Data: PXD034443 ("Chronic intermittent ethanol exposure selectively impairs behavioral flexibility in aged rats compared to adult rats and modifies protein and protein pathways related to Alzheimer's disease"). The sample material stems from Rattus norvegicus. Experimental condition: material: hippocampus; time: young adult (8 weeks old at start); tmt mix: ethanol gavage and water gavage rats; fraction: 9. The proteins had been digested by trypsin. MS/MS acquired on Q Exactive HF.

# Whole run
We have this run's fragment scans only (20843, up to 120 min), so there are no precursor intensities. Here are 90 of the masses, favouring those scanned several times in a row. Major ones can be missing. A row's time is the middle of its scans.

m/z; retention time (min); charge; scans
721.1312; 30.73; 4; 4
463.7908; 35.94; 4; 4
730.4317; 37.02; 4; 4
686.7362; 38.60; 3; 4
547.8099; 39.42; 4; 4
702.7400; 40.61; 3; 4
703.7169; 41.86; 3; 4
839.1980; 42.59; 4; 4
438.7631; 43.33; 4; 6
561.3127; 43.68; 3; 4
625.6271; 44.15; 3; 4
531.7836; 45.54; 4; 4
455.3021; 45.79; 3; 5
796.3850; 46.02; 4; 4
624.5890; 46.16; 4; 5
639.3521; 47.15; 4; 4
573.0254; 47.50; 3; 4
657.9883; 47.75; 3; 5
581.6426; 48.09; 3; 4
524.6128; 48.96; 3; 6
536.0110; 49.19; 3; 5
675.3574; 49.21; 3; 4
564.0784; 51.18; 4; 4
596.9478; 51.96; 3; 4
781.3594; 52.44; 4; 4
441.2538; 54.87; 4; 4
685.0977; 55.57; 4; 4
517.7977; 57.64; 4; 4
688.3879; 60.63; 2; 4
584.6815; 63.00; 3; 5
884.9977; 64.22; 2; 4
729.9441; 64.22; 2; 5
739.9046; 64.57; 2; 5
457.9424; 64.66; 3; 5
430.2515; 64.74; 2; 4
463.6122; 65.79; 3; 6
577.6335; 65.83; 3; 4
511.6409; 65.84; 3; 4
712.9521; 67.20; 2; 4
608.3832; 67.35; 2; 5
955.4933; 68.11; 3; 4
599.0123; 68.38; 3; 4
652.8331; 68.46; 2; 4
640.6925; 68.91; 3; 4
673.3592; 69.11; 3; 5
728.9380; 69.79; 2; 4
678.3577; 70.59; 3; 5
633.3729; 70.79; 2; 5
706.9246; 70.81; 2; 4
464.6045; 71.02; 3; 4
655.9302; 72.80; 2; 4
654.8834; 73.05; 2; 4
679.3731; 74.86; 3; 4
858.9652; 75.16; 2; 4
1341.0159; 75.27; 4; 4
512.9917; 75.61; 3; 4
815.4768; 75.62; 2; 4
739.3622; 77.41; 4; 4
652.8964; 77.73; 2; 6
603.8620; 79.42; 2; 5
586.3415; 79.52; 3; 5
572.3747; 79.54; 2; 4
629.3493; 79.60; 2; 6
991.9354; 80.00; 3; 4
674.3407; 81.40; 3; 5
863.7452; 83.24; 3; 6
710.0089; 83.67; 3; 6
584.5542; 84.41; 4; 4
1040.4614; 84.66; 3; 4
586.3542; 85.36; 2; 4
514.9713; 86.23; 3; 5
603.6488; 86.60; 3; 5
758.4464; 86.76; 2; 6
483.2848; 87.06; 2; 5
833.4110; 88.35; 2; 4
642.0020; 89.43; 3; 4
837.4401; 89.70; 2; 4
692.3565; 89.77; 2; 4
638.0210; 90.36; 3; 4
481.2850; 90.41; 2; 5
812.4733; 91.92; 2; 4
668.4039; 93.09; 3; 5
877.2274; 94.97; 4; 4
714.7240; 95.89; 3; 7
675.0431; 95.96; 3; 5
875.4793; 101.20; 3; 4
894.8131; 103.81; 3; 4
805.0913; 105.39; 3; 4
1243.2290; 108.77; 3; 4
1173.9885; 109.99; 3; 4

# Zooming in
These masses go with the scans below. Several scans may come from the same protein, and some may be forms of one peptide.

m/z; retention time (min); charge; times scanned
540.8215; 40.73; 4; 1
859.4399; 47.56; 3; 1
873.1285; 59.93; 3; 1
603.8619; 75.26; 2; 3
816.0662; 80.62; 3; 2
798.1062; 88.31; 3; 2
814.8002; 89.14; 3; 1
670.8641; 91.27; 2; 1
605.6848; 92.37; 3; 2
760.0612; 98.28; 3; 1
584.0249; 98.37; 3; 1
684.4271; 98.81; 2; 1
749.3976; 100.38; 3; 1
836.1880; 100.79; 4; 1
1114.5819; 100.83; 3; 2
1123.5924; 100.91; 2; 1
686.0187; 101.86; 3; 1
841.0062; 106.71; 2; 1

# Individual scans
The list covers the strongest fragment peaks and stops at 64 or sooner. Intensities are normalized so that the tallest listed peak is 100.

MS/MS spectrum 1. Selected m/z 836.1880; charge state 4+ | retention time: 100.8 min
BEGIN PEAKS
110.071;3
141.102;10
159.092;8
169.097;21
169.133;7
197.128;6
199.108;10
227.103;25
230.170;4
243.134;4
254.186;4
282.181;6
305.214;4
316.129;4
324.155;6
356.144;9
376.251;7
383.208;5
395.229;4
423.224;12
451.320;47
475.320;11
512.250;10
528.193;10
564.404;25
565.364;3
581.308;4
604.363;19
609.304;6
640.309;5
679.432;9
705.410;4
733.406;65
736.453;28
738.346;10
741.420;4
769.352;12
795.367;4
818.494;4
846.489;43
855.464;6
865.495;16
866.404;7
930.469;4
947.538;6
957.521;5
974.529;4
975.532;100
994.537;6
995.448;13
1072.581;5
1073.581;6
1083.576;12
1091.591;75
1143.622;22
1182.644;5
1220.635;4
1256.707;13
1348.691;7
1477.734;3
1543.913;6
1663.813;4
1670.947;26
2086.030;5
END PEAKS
Putative peptide: [TMTpro]-AVEELEPAIPEPVWEGAEPEEGDIK[TMTpro]
Match probability: 99%
Protein: KN motif and ankyrin repeat domains 4 (Kank4, D4A6X3)
What each peak is: 141.102 internal PA-CO, 159.092 imm. W, 169.097 internal PA, 169.133 internal PV-CO, 197.128 internal PV, 199.108 internal EP-CO, 227.103 internal EP, 243.134 internal EL, 282.181 internal PAI, 305.214 cleaved tag, 316.129 internal WE, 324.155 internal PEP, 356.144 internal EPE, 376.251 b1, 383.208 internal PVW, 423.224 internal PEPV, 451.320 y1, 475.320 b2, 512.250 internal EPVW, 528.193 internal PEEGD, 564.404 y2, 604.363 b3, 609.304 internal PEPVW, 640.309 internal PVWEGA, 679.432 y3, 705.410 a4, 733.406 b4, 736.453 y4, 738.346 internal PEPVWE, 818.494 a5, 846.489 b5, 865.495 y5, 930.469 y14++, 947.538 a6, 957.521 b6-H2O, 975.532 b6, 994.537 y6, 1072.581 b7, 1073.581 y7-H2O, 1091.591 y7, 1143.622 b8, 1220.635 y8, 1256.707 b9, 1348.691 y10, 1477.734 y11, 1663.813 y12, 2086.030 y16

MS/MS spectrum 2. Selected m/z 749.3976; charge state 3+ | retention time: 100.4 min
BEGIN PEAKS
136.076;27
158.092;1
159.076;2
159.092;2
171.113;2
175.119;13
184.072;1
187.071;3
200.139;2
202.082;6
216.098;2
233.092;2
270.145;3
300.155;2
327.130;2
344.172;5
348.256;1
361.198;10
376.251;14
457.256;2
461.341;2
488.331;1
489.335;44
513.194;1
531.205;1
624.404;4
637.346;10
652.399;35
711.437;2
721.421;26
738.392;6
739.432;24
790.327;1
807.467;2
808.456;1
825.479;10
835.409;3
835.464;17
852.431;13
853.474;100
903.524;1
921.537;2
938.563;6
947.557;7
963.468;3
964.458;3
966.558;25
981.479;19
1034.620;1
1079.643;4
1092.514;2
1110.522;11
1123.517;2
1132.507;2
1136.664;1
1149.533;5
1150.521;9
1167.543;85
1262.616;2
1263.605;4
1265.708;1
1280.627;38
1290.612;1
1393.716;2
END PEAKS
Putative peptide: [TMTpro]-ALYSNILGEENTYLWR
Match probability: 99%
Protein: Solute carrier family 25 member 3 (Slc25a3, P16036)
What each peak is: 136.076 imm. Y, 158.092 y1-NH3, 159.076 internal GE-CO, 159.092 imm. W, 171.113 internal LG, 175.119 y1, 184.072 internal SN-H2O, 187.071 internal GE, 202.082 internal SN, 216.098 internal NT, 300.155 internal LGE, 344.172 y2-NH3, 348.256 a1, 361.198 y2, 376.251 b1, 457.256 y3-NH3, 461.341 a2, 489.335 b2, 624.404 a3, 637.346 y4, 652.399 b3, 711.437 a4, 721.421 b4-H2O, 738.392 y5, 739.432 b4, 825.479 a5, 835.409 y6-NH3, 835.464 b5-H2O, 852.431 y6, 853.474 b5, 938.563 a6, 963.468 y7-H2O, 964.458 y7-NH3, 966.558 b6, 981.479 y7, 1079.643 b7, 1092.514 y8-H2O, 1110.522 y8, 1136.664 b8, 1149.533 y9-H2O, 1150.521 y9-NH3, 1167.543 y9, 1262.616 y10-H2O, 1263.605 y10-NH3, 1265.708 b9, 1280.627 y10, 1393.716 y11

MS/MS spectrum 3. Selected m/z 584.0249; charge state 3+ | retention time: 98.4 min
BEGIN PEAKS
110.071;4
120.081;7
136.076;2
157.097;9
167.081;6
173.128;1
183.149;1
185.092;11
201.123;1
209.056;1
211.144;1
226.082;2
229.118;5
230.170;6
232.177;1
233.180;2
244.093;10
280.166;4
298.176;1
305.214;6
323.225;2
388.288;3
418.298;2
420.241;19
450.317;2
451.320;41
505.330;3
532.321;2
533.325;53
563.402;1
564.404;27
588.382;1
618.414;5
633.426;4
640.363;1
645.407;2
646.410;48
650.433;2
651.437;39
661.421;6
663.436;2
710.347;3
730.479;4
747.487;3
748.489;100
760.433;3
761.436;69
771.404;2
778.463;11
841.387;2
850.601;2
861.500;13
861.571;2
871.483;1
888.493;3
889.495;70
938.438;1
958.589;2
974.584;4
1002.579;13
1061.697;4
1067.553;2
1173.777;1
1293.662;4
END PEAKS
Putative peptide: [TMTpro]-DLLDQLPSLK[TMTpro]
Match probability: 99%
Protein: Trophoblast glycoprotein (Tpbg, Q5PQV5)
What each peak is: 157.097 internal PS-CO, 167.081 internal PS-H2O, 173.128 internal SL-CO, 183.149 internal LP-CO, 185.092 internal PS, 201.123 internal SL, 211.144 internal LP, 229.118 internal LD, 244.093 internal DQ, 280.166 internal LPS-H2O, 298.176 internal LPS, 305.214 cleaved tag, 420.241 b1, 451.320 y1, 505.330 a2, 533.325 b2, 564.404 y2, 618.414 a3, 633.426 y3-H2O, 646.410 b3, 651.437 y3, 730.479 y4-H2O, 748.489 y4, 761.436 b4, 861.500 a5, 861.571 y5, 871.483 b5-H2O, 889.495 b5, 974.584 a6, 1002.579 b6

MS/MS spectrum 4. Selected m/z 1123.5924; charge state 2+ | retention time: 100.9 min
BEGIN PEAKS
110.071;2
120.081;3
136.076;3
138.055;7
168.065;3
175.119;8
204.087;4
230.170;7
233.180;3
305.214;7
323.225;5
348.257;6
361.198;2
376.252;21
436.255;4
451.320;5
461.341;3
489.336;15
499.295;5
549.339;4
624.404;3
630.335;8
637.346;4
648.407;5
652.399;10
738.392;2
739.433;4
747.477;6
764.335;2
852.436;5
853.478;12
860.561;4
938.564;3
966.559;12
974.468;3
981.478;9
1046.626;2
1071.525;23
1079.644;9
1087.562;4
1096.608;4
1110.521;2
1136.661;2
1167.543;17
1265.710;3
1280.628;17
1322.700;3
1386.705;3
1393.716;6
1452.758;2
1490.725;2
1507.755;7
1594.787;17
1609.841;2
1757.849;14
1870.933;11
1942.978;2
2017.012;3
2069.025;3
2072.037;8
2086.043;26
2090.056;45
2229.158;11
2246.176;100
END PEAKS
Same neutral mass as scan 2, at another charge. Shared peaks include scan 2's y4, y5, y6, y7, y8, y9, y10 and y11.
Putative peptide: [TMTpro]-ALYSNILGEENTYLWR
Match probability: 99%
Protein: Solute carrier family 25 member 3 (Slc25a3, P16036)
What each peak is: 136.076 imm. Y, 175.119 y1, 305.214 cleaved tag, 348.257 a1, 361.198 y2, 376.252 b1, 461.341 a2, 489.336 b2, 624.404 a3, 637.346 y4, 652.399 b3, 738.392 y5, 739.433 b4, 852.436 y6, 853.478 b5, 938.564 a6, 966.559 b6, 981.478 y7, 1079.644 b7, 1110.521 y8, 1136.661 b8, 1167.543 y9, 1265.710 b9, 1280.628 y10, 1393.716 y11, 1490.725 y12-NH3, 1507.755 y12, 1594.787 y13, 1609.841 b12, 1757.849 y14, 1870.933 y15, 2246.176 p

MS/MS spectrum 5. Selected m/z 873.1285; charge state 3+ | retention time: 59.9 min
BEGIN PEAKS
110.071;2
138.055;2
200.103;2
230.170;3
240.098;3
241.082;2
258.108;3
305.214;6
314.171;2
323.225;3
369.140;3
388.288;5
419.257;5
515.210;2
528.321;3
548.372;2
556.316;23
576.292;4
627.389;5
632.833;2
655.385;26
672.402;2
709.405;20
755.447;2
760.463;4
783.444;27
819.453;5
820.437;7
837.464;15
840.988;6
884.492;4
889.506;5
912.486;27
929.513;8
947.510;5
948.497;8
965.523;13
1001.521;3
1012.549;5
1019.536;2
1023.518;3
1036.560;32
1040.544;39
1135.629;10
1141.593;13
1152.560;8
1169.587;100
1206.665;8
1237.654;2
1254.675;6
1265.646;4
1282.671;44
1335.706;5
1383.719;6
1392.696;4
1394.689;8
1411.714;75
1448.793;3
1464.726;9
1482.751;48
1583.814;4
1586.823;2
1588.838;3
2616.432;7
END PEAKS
Putative peptide: [TMTpro]-NHVQEQELEAVAQQK[TMTpro]EE
Match probability: 99%
Protein: Family with sequence similarity 120 member C (Fam120c, A0A8I6A052)
What each peak is: 110.071 imm. H, 200.103 internal AQ, 240.098 internal QE-H2O, 258.108 internal QE, 305.214 cleaved tag, 314.171 internal LEA, 419.257 b1, 515.210 internal QEQE, 528.321 a2, 556.316 b2, 576.292 b7-H2O++, 627.389 a3, 632.833 b8-H2O++, 655.385 b3, 709.405 y3, 755.447 a4, 760.463 internal AQQK[TMTpro], 783.444 b4, 819.453 y4-H2O, 820.437 y4-NH3, 837.464 y4, 884.492 a5, 912.486 b5, 947.510 y5-H2O, 948.497 y5-NH3, 965.523 y5, 1012.549 a6, 1019.536 y6-NH3, 1023.518 b6-NH3, 1036.560 y6, 1040.544 b6, 1135.629 y7, 1141.593 a7, 1152.560 b7-NH3, 1169.587 b7, 1206.665 y8, 1254.675 a8, 1265.646 b8-NH3, 1282.671 b8, 1335.706 y9, 1383.719 a9, 1394.689 b9-NH3, 1411.714 b9, 1448.793 y10, 1482.751 b10

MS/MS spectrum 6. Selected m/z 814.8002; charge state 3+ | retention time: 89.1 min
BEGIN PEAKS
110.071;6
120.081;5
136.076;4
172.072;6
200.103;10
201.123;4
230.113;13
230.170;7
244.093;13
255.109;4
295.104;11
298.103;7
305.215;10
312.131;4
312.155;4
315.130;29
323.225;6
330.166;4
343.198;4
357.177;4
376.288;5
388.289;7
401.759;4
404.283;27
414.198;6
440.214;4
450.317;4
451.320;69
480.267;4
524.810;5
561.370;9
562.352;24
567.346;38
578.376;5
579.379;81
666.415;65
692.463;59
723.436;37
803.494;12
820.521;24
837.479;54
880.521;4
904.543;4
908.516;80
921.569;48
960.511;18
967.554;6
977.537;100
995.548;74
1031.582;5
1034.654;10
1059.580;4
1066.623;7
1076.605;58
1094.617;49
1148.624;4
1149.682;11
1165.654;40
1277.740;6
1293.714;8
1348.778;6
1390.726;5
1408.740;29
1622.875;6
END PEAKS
Putative peptide: [TMTpro]-VYVGNASVAQDITQLQK[TMTpro]
Match probability: 99%
Protein: Dual specificity protein phosphatase (Dusp3, A0ABK0LDS2)
What each peak is: 136.076 imm. Y, 172.072 internal GN, 200.103 internal AQ, 230.113 internal TQ, 244.093 internal QD, 305.215 cleaved tag, 312.155 internal DIT-H2O, 315.130 internal AQD, 330.166 internal DIT, 343.198 internal ITQ, 357.177 internal QDI, 376.288 a1, 404.283 b1, 414.198 internal VAQD, 451.320 y1, 561.370 y2-H2O, 562.352 y2-NH3, 567.346 b2, 579.379 y2, 666.415 b3, 692.463 y3, 723.436 b4, 803.494 y4-NH3, 820.521 y4, 837.479 b5, 880.521 a6, 904.543 y5-NH3, 908.516 b6, 921.569 y5, 967.554 a7, 977.537 b7-H2O, 995.548 b7, 1034.654 y6, 1066.623 a8, 1076.605 b8-H2O, 1094.617 b8, 1148.624 b9-NH3, 1149.682 y7, 1165.654 b9, 1277.740 y8, 1293.714 b10, 1348.778 y9, 1390.726 b11-H2O, 1408.740 b11, 1622.875 b13

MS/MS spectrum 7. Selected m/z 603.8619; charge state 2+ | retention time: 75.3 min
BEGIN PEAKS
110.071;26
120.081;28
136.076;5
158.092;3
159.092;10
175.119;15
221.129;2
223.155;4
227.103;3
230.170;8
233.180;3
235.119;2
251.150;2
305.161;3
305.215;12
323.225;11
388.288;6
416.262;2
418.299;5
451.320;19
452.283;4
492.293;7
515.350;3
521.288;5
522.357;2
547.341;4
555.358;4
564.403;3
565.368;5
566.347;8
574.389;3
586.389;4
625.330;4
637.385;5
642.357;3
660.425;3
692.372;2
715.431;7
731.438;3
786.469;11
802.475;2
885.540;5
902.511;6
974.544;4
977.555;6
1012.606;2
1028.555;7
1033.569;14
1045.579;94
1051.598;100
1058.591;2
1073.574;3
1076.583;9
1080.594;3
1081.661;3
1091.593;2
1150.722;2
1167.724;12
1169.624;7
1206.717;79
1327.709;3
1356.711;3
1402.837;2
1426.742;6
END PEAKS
Putative peptide: [TMTpro]-PIAEAVFR
Match probability: 75%
Alternatives: another sequence or form 25%
Protein: Low molecular weight phosphotyrosine protein phosphatase (Acp1, P41498), if the peptide is right
What each peak is: 120.081 imm. F, 158.092 y1-NH3, 175.119 y1, 305.161 y2-NH3, 305.215 cleaved tag, 492.293 y4, 515.350 b2, 586.389 b3, 692.372 y6, 715.431 b4, 786.469 b5, 885.540 b6, 1206.717 p

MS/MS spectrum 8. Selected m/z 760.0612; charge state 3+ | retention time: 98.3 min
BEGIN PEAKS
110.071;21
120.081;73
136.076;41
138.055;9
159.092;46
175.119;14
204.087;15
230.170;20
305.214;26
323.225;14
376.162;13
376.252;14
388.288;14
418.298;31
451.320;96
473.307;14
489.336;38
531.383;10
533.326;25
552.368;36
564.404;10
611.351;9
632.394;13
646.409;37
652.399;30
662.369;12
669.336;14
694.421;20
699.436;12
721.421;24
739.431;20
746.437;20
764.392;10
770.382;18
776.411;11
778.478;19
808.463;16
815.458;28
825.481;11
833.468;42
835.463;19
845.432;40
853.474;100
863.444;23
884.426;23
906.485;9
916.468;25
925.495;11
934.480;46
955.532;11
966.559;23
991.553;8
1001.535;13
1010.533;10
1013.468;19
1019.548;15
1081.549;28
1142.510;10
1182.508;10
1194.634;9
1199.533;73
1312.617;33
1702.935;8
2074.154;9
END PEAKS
Compared with scan 2, the neutral mass is about 31.99 Da heavier. Recurring here: scan 2's b1, b2, b3, b4, b5, b6 and y1. Moved by the same mass: that scan's y4 to 669.336, y5 to 770.382, y6 to 884.426, y7 to 1013.468, y8 to 1142.510.
Putative peptide: [TMTpro]-ALYSNILGEENTYLW[Dioxidation]R
Match probability: 90%
Protein: Solute carrier family 25 member 3 (Slc25a3, P16036)
What each peak is: 136.076 imm. Y, 159.092 imm. W, 175.119 y1, 305.214 cleaved tag, 376.162 y2-NH3, 376.252 b1, 489.336 b2, 652.399 b3, 669.336 y4, 721.421 b4-H2O, 739.431 b4, 770.382 y5, 825.481 a5, 835.463 b5-H2O, 853.474 b5, 884.426 y6, 966.559 b6, 1013.468 y7, 1142.510 y8, 1182.508 y9-NH3, 1199.533 y9, 1312.617 y10

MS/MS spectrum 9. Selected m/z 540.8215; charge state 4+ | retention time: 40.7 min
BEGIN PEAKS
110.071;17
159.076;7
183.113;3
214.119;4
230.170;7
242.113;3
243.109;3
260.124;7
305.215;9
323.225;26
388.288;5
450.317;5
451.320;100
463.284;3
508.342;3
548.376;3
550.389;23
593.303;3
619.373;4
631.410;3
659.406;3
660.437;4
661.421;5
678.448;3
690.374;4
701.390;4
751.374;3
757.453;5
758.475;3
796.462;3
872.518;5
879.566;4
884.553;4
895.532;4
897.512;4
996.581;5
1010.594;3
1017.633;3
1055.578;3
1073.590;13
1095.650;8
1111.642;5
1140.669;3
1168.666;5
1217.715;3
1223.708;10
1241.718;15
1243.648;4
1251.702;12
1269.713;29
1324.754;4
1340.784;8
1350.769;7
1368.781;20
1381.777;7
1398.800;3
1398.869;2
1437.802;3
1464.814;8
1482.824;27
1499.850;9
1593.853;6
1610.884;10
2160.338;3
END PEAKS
Putative peptide: [TMTpro]-TGTITHGTPVVNQVK[TMTpro]
Match probability: 99%
Protein: Copper-transporting ATPase 1 (Atp7a, P70705)
What each peak is: 110.071 imm. H, 159.076 internal GT, 214.119 internal VN, 243.109 internal NQ, 305.215 cleaved tag, 451.320 y1, 463.284 b2, 550.389 y2, 659.406 b4-H2O, 660.437 y3-H2O, 661.421 y3-NH3, 678.448 y3, 897.512 b6-H2O, 1055.578 b8-H2O, 1073.590 b8, 1241.718 a10, 1251.702 b10-H2O, 1269.713 b10, 1340.784 a11, 1350.769 b11-H2O, 1368.781 b11, 1464.814 b12-H2O, 1482.824 b12, 1593.853 b13-NH3, 1610.884 b13

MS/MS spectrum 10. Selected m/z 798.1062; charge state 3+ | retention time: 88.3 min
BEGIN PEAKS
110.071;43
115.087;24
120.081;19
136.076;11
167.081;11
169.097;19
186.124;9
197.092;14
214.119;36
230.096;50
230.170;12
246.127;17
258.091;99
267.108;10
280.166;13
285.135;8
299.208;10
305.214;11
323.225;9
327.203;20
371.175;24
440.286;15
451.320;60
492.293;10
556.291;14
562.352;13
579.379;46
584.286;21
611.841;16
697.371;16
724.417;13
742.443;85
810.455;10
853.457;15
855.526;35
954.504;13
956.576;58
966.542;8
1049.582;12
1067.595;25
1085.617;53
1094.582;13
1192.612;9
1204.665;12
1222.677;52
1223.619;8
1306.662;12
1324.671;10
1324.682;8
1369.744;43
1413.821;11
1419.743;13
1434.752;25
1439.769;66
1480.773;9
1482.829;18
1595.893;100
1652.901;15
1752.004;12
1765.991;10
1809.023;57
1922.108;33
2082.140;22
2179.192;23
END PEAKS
Putative peptide: VNPC[Carbamidomethyl]IGGVILFHETLYQK[TMTpro]
Match probability: 99%
Protein: Fructose-bisphosphate aldolase A (Aldoa, P05065)
What each peak is: 110.071 imm. H, 120.081 imm. F, 136.076 imm. Y, 186.124 a2, 197.092 b2-NH3, 214.119 b2, 230.096 internal PC[Carbamidomethyl]-CO, 258.091 internal PC[Carbamidomethyl], 267.108 internal HE, 285.135 internal FH, 305.214 cleaved tag, 327.203 internal IGGV, 371.175 internal PC[Carbamidomethyl]I, 451.320 y1, 556.291 a5, 562.352 y2-NH3, 579.379 y2, 584.286 b5, 611.841 y7++, 742.443 y3, 855.526 y4, 956.576 y5, 1085.617 y6, 1204.665 y7-H2O, 1222.677 y7, 1369.744 y8, 1482.829 y9, 1752.004 y12, 1809.023 y13, 1922.108 y14, 2082.140 y15, 2179.192 y16

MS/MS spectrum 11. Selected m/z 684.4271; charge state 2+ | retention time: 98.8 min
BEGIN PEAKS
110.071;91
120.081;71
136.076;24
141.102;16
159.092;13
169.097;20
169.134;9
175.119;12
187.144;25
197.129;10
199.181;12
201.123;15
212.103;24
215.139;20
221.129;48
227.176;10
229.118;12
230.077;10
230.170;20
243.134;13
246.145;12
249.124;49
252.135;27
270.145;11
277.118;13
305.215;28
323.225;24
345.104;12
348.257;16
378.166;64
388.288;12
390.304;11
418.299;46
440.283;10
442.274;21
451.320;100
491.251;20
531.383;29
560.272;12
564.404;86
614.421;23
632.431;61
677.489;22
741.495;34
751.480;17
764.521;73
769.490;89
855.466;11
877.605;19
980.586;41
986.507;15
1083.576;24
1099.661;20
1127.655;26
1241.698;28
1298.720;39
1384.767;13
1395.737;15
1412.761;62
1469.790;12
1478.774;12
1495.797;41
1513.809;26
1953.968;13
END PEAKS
Putative peptide: TFELISIIK[TMTpro]
Match probability: 99%
Protein: Receptor-type tyrosine-protein phosphatase zeta (Ptprz1, Q62656)
What each peak is: 120.081 imm. F, 221.129 a2, 249.124 b2, 305.215 cleaved tag, 378.166 b3, 451.320 y1, 491.251 b4, 564.404 y2, 677.489 y3, 764.521 y4, 877.605 y5

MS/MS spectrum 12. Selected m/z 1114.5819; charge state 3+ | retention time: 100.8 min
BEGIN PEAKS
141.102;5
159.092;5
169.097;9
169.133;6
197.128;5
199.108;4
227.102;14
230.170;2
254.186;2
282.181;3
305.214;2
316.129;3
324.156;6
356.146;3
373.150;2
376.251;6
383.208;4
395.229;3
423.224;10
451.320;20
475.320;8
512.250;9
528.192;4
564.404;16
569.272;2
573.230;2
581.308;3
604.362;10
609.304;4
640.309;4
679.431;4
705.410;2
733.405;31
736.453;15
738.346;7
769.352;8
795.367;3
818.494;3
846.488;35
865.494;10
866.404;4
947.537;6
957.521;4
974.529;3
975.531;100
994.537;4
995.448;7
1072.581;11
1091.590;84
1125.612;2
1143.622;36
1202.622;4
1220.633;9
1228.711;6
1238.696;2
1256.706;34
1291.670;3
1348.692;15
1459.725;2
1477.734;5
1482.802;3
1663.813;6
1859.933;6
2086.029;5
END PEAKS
Same neutral mass as scan 1, at another charge and at about the same time. The peaks in common include scan 1's y5, y6, y7, y8, y10, y11, y12 and y16.
Putative peptide: [TMTpro]-AVEELEPAIPEPVWEGAEPEEGDIK[TMTpro]
Match probability: 99%
Protein: KN motif and ankyrin repeat domains 4 (Kank4, D4A6X3)
What each peak is: 141.102 internal PA-CO, 159.092 imm. W, 169.097 internal PA, 169.133 internal PV-CO, 197.128 internal PV, 199.108 internal EP-CO, 227.102 internal EP, 282.181 internal PAI, 305.214 cleaved tag, 316.129 internal WE, 324.156 internal PEP, 356.146 internal EPE, 373.150 internal WEG, 376.251 b1, 383.208 internal PVW, 423.224 internal PEPV, 451.320 y1, 475.320 b2, 512.250 internal EPVW, 528.192 internal PEEGD, 564.404 y2, 569.272 internal PVWEG, 604.362 b3, 609.304 internal PEPVW, 640.309 internal PVWEGA, 679.431 y3, 705.410 a4, 733.405 b4, 736.453 y4, 738.346 internal PEPVWE, 818.494 a5, 846.488 b5, 865.494 y5, 947.537 a6, 957.521 b6-H2O, 975.531 b6, 994.537 y6, 1072.581 b7, 1091.590 y7, 1125.612 b8-H2O, 1143.622 b8, 1202.622 y8-H2O, 1220.633 y8, 1228.711 a9, 1238.696 b9-H2O, 1256.706 b9, 1291.670 y9, 1348.692 y10, 1459.725 y11-H2O, 1477.734 y11, 1482.802 b11, 1663.813 y12, 1859.933 y14, 2086.029 y16

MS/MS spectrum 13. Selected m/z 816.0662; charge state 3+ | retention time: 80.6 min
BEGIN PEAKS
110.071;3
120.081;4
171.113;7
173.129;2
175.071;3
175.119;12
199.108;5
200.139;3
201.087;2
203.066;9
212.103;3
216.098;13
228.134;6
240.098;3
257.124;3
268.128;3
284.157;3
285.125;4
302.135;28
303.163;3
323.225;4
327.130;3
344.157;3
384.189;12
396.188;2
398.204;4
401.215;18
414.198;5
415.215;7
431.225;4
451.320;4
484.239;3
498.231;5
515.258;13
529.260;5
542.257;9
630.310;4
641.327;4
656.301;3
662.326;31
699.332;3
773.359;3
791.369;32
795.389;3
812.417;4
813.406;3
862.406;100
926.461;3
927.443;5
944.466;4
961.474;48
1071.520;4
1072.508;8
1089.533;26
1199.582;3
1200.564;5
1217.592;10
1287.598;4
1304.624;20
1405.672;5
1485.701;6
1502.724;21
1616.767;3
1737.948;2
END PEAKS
Putative peptide: SDVLNTSLNPTSQQVAEFNPER
Match probability: 99%
Protein: Receptor-type tyrosine-protein phosphatase zeta (Ptprz1, Q62656)
What each peak is: 120.081 imm. F, 171.113 internal VA, 175.071 a2, 175.119 y1, 199.108 internal PT, 200.139 internal LN-CO, 201.087 internal AE, 203.066 b2, 212.103 internal NP, 216.098 internal NT, 228.134 internal LN, 257.124 internal QQ, 302.135 b3, 344.157 internal SQQ, 384.189 y3-NH3, 396.188 y6++, 401.215 y3, 414.198 internal PTSQ, 415.215 b4, 498.231 y4-NH3, 515.258 y4, 529.260 b5, 542.257 internal PTSQQ, 630.310 b6, 641.327 internal PTSQQV, 662.326 y5, 699.332 b7-H2O, 773.359 y6-H2O, 791.369 y6, 812.417 b8-H2O, 813.406 b8-NH3, 862.406 y7, 926.461 b9-H2O, 927.443 b9-NH3, 944.466 b9, 961.474 y8, 1071.520 y9-H2O, 1072.508 y9-NH3, 1089.533 y9, 1199.582 y10-H2O, 1200.564 y10-NH3, 1217.592 y10, 1287.598 y11-NH3, 1304.624 y11, 1405.672 y12, 1502.724 y13, 1616.767 y14

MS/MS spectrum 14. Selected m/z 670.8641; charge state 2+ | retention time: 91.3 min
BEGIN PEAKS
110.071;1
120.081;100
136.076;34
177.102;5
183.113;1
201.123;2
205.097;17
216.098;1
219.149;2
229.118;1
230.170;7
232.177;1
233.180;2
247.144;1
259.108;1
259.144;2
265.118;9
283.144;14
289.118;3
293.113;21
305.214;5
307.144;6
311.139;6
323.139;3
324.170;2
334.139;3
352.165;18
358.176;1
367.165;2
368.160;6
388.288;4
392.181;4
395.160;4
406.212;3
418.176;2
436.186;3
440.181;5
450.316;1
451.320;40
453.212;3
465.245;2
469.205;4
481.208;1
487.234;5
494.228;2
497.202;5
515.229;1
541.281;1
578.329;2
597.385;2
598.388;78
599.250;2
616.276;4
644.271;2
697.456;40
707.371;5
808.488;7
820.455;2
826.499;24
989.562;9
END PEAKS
Putative peptide: FGFYEVFK[TMTpro]
Match probability: 99%
Protein: Solute carrier family 25 member 3 (Slc25a3, P16036)
What each peak is: 120.081 imm. F, 136.076 imm. Y, 177.102 a2, 201.123 internal EV-CO, 205.097 b2, 219.149 internal VF-CO, 229.118 internal EV, 247.144 internal VF, 265.118 internal YE-CO, 283.144 internal FY-CO, 293.113 internal YE, 305.214 cleaved tag, 311.139 internal FY, 324.170 a3, 352.165 b3, 368.160 internal GFY, 392.181 internal YEV, 440.181 internal FYE, 451.320 y1, 487.234 a4, 497.202 internal GFYE, 515.229 b4, 598.388 y2, 616.276 a5, 644.271 b5, 697.456 y3, 808.488 y4-H2O, 826.499 y4, 989.562 y5

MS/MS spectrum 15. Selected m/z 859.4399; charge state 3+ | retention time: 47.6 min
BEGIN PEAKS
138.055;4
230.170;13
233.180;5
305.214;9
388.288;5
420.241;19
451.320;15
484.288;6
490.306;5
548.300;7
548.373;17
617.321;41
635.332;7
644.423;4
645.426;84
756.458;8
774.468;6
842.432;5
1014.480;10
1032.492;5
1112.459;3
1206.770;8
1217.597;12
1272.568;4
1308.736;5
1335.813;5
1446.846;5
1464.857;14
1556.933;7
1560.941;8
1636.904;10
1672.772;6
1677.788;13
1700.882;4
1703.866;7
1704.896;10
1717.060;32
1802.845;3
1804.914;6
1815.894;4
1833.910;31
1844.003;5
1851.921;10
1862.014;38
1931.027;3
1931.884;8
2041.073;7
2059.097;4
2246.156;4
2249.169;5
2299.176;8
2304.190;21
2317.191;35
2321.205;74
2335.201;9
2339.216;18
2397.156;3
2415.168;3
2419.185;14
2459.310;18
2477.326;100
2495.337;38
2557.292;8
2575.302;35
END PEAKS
Putative peptide: [TMTpro]-DQS[Phospho]PQGDEEK[TMTpro]EPPK[TMTpro]
Match probability: 80%
Alternatives: another sequence or form 20%
Protein: KN motif and ankyrin repeat domains 4 (Kank4, D4A6X3), if the peptide is right
What each peak is: 305.214 cleaved tag, 420.241 b1, 451.320 y1, 548.300 b2, 548.373 y2, 617.321 b3-H3PO4, 645.426 y3, 756.458 y4-H2O, 774.468 y4, 842.432 b5-H3PO4, 1014.480 b7-H3PO4, 1112.459 b7, 1206.770 y5, 1272.568 b9-H3PO4, 1335.813 y6, 1446.846 y7-H2O, 1464.857 y7, 1636.904 y9, 1802.845 b10, 1833.910 b11-H3PO4, 1844.003 y11-H2O, 1862.014 y11, 1931.027 y12-H3PO4, 1931.884 b11, 2059.097 y13-H3PO4

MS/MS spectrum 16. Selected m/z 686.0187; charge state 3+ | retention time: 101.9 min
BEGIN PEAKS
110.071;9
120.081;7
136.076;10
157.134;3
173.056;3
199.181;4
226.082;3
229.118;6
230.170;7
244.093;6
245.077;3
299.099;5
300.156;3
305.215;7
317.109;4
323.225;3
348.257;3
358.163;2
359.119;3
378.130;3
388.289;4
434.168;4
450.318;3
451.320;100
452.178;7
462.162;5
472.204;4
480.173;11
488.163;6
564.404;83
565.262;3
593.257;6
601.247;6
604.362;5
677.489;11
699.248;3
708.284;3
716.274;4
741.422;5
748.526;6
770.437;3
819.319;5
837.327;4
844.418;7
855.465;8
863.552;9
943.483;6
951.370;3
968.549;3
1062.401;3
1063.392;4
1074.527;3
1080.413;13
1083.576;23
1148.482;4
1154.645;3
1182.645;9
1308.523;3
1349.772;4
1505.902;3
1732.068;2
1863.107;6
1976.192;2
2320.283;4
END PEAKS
Putative peptide: DGSGYIDENELDALLK[TMTpro]
Match probability: 99%
Protein: Calretinin (Calb2, P47728)
What each peak is: 136.076 imm. Y, 173.056 b2, 226.082 internal EN-H2O, 229.118 internal ID, 244.093 internal EN, 245.077 internal DE, 299.099 b4-H2O, 300.156 internal LDA, 305.215 cleaved tag, 317.109 b4, 358.163 internal IDE, 359.119 internal DEN, 451.320 y1, 452.178 a5, 462.162 b5-H2O, 472.204 internal IDEN, 480.173 b5, 488.163 internal DENE, 564.404 y2, 565.262 a6, 593.257 b6, 677.489 y3, 708.284 b7, 748.526 y4, 819.319 b8-H2O, 837.327 b8, 863.552 y5, 951.370 b9, 1062.401 b10-H2O, 1063.392 b10-NH3, 1080.413 b10, 1308.523 b12

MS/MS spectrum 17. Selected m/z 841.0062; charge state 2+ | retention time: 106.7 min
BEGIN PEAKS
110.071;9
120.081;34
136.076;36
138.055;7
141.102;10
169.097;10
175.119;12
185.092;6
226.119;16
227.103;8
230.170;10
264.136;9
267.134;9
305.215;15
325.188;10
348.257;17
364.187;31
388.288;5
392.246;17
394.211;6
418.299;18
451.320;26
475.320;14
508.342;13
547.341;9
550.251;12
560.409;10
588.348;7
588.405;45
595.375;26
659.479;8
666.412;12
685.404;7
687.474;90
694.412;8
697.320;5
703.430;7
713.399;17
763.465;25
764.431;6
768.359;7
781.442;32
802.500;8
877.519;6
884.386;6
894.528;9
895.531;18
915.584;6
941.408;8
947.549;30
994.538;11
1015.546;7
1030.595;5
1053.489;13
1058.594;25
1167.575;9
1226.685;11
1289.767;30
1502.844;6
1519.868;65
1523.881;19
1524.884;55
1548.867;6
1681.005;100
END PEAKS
Putative peptide: [TMTpro]-SPTLVIAYLMLR
Match probability: 90%
Protein: Dual specificity protein phosphatase (Dusp3, A0ABK0LDS2)
What each peak is: 136.076 imm. Y, 175.119 y1, 305.215 cleaved tag, 392.246 b1, 588.348 y10-NH3++, 703.430 b4, 802.500 b5, 915.584 b6, 1289.767 y11, 1681.005 p

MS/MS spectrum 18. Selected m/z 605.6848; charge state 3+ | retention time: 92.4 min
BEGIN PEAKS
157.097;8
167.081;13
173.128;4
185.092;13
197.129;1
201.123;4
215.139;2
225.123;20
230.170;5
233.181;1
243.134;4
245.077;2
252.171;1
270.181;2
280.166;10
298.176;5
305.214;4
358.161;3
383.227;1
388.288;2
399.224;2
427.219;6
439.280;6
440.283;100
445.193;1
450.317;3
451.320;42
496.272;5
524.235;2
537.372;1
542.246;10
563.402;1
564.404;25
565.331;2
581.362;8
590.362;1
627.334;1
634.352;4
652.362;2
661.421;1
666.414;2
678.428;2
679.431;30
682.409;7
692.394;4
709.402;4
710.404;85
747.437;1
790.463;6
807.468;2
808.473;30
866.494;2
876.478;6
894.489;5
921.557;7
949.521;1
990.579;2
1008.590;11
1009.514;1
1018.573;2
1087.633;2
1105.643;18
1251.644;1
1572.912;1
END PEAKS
Putative peptide: [TMTpro]-LYSPEEEVLK[TMTpro]
Match probability: 65%
Alternatives: another sequence or form 35%
Protein: Cathepsin Q (Ctsq, Q9QZE3), if the peptide is right
What each peak is: 305.214 cleaved tag, 451.320 y1, 564.404 y2, 581.362 b2, 747.437 b4-H2O, 866.494 a5, 876.478 b5-H2O, 894.489 b5, 921.557 y5, 1251.644 b8

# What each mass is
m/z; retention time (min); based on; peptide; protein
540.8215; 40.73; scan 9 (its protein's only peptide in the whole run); [TMTpro]-TGTITHGTPVVNQVK[TMTpro]; Atp7a (rests on one peptide)
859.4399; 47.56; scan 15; [TMTpro]-DQS[Phospho]PQGDEEK[TMTpro]EPPK[TMTpro] (uncertain); Kank4, if the peptide is right
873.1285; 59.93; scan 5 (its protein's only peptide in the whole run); [TMTpro]-NHVQEQELEAVAQQK[TMTpro]EE; Fam120c (rests on one peptide)
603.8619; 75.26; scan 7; [TMTpro]-PIAEAVFR (uncertain); Acp1, if the peptide is right
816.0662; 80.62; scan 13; SDVLNTSLNPTSQQVAEFNPER; Ptprz1
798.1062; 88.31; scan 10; VNPC[Carbamidomethyl]IGGVILFHETLYQK[TMTpro]; Aldoa
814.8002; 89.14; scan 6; [TMTpro]-VYVGNASVAQDITQLQK[TMTpro]; Dusp3
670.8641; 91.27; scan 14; FGFYEVFK[TMTpro]; Slc25a3
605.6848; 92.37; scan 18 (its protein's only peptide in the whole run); [TMTpro]-LYSPEEEVLK[TMTpro] (uncertain); Ctsq, if the peptide is right (rests on one peptide)
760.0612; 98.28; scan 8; [TMTpro]-ALYSNILGEENTYLW[Dioxidation]R; Slc25a3
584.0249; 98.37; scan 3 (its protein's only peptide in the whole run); [TMTpro]-DLLDQLPSLK[TMTpro]; Tpbg (rests on one peptide)
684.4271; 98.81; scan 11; TFELISIIK[TMTpro]; Ptprz1
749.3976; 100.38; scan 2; [TMTpro]-ALYSNILGEENTYLWR; Slc25a3
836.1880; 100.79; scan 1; [TMTpro]-AVEELEPAIPEPVWEGAEPEEGDIK[TMTpro]; Kank4
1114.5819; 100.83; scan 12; [TMTpro]-AVEELEPAIPEPVWEGAEPEEGDIK[TMTpro]; Kank4
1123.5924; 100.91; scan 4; [TMTpro]-ALYSNILGEENTYLWR; Slc25a3
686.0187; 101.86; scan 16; DGSGYIDENELDALLK[TMTpro]; Calb2
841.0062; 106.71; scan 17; [TMTpro]-SPTLVIAYLMLR; Dusp3

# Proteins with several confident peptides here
- Scans 2, 4, 8 and 14: 2 peptides of Solute carrier family 25 member 3 (Slc25a3, P16036). These scans cover residues 132-155 of its 356 residues.
- Scans 6 and 17: 2 peptides of Dual specificity protein phosphatase (Dusp3, A0ABK0LDS2). These scans cover residues 63-79 and 157-168 of its 212 residues.
- Scans 11 and 13: 2 peptides of Receptor-type tyrosine-protein phosphatase zeta (Ptprz1, Q62656). These scans cover residues 493-514 and 2202-2210 of its 2316 residues.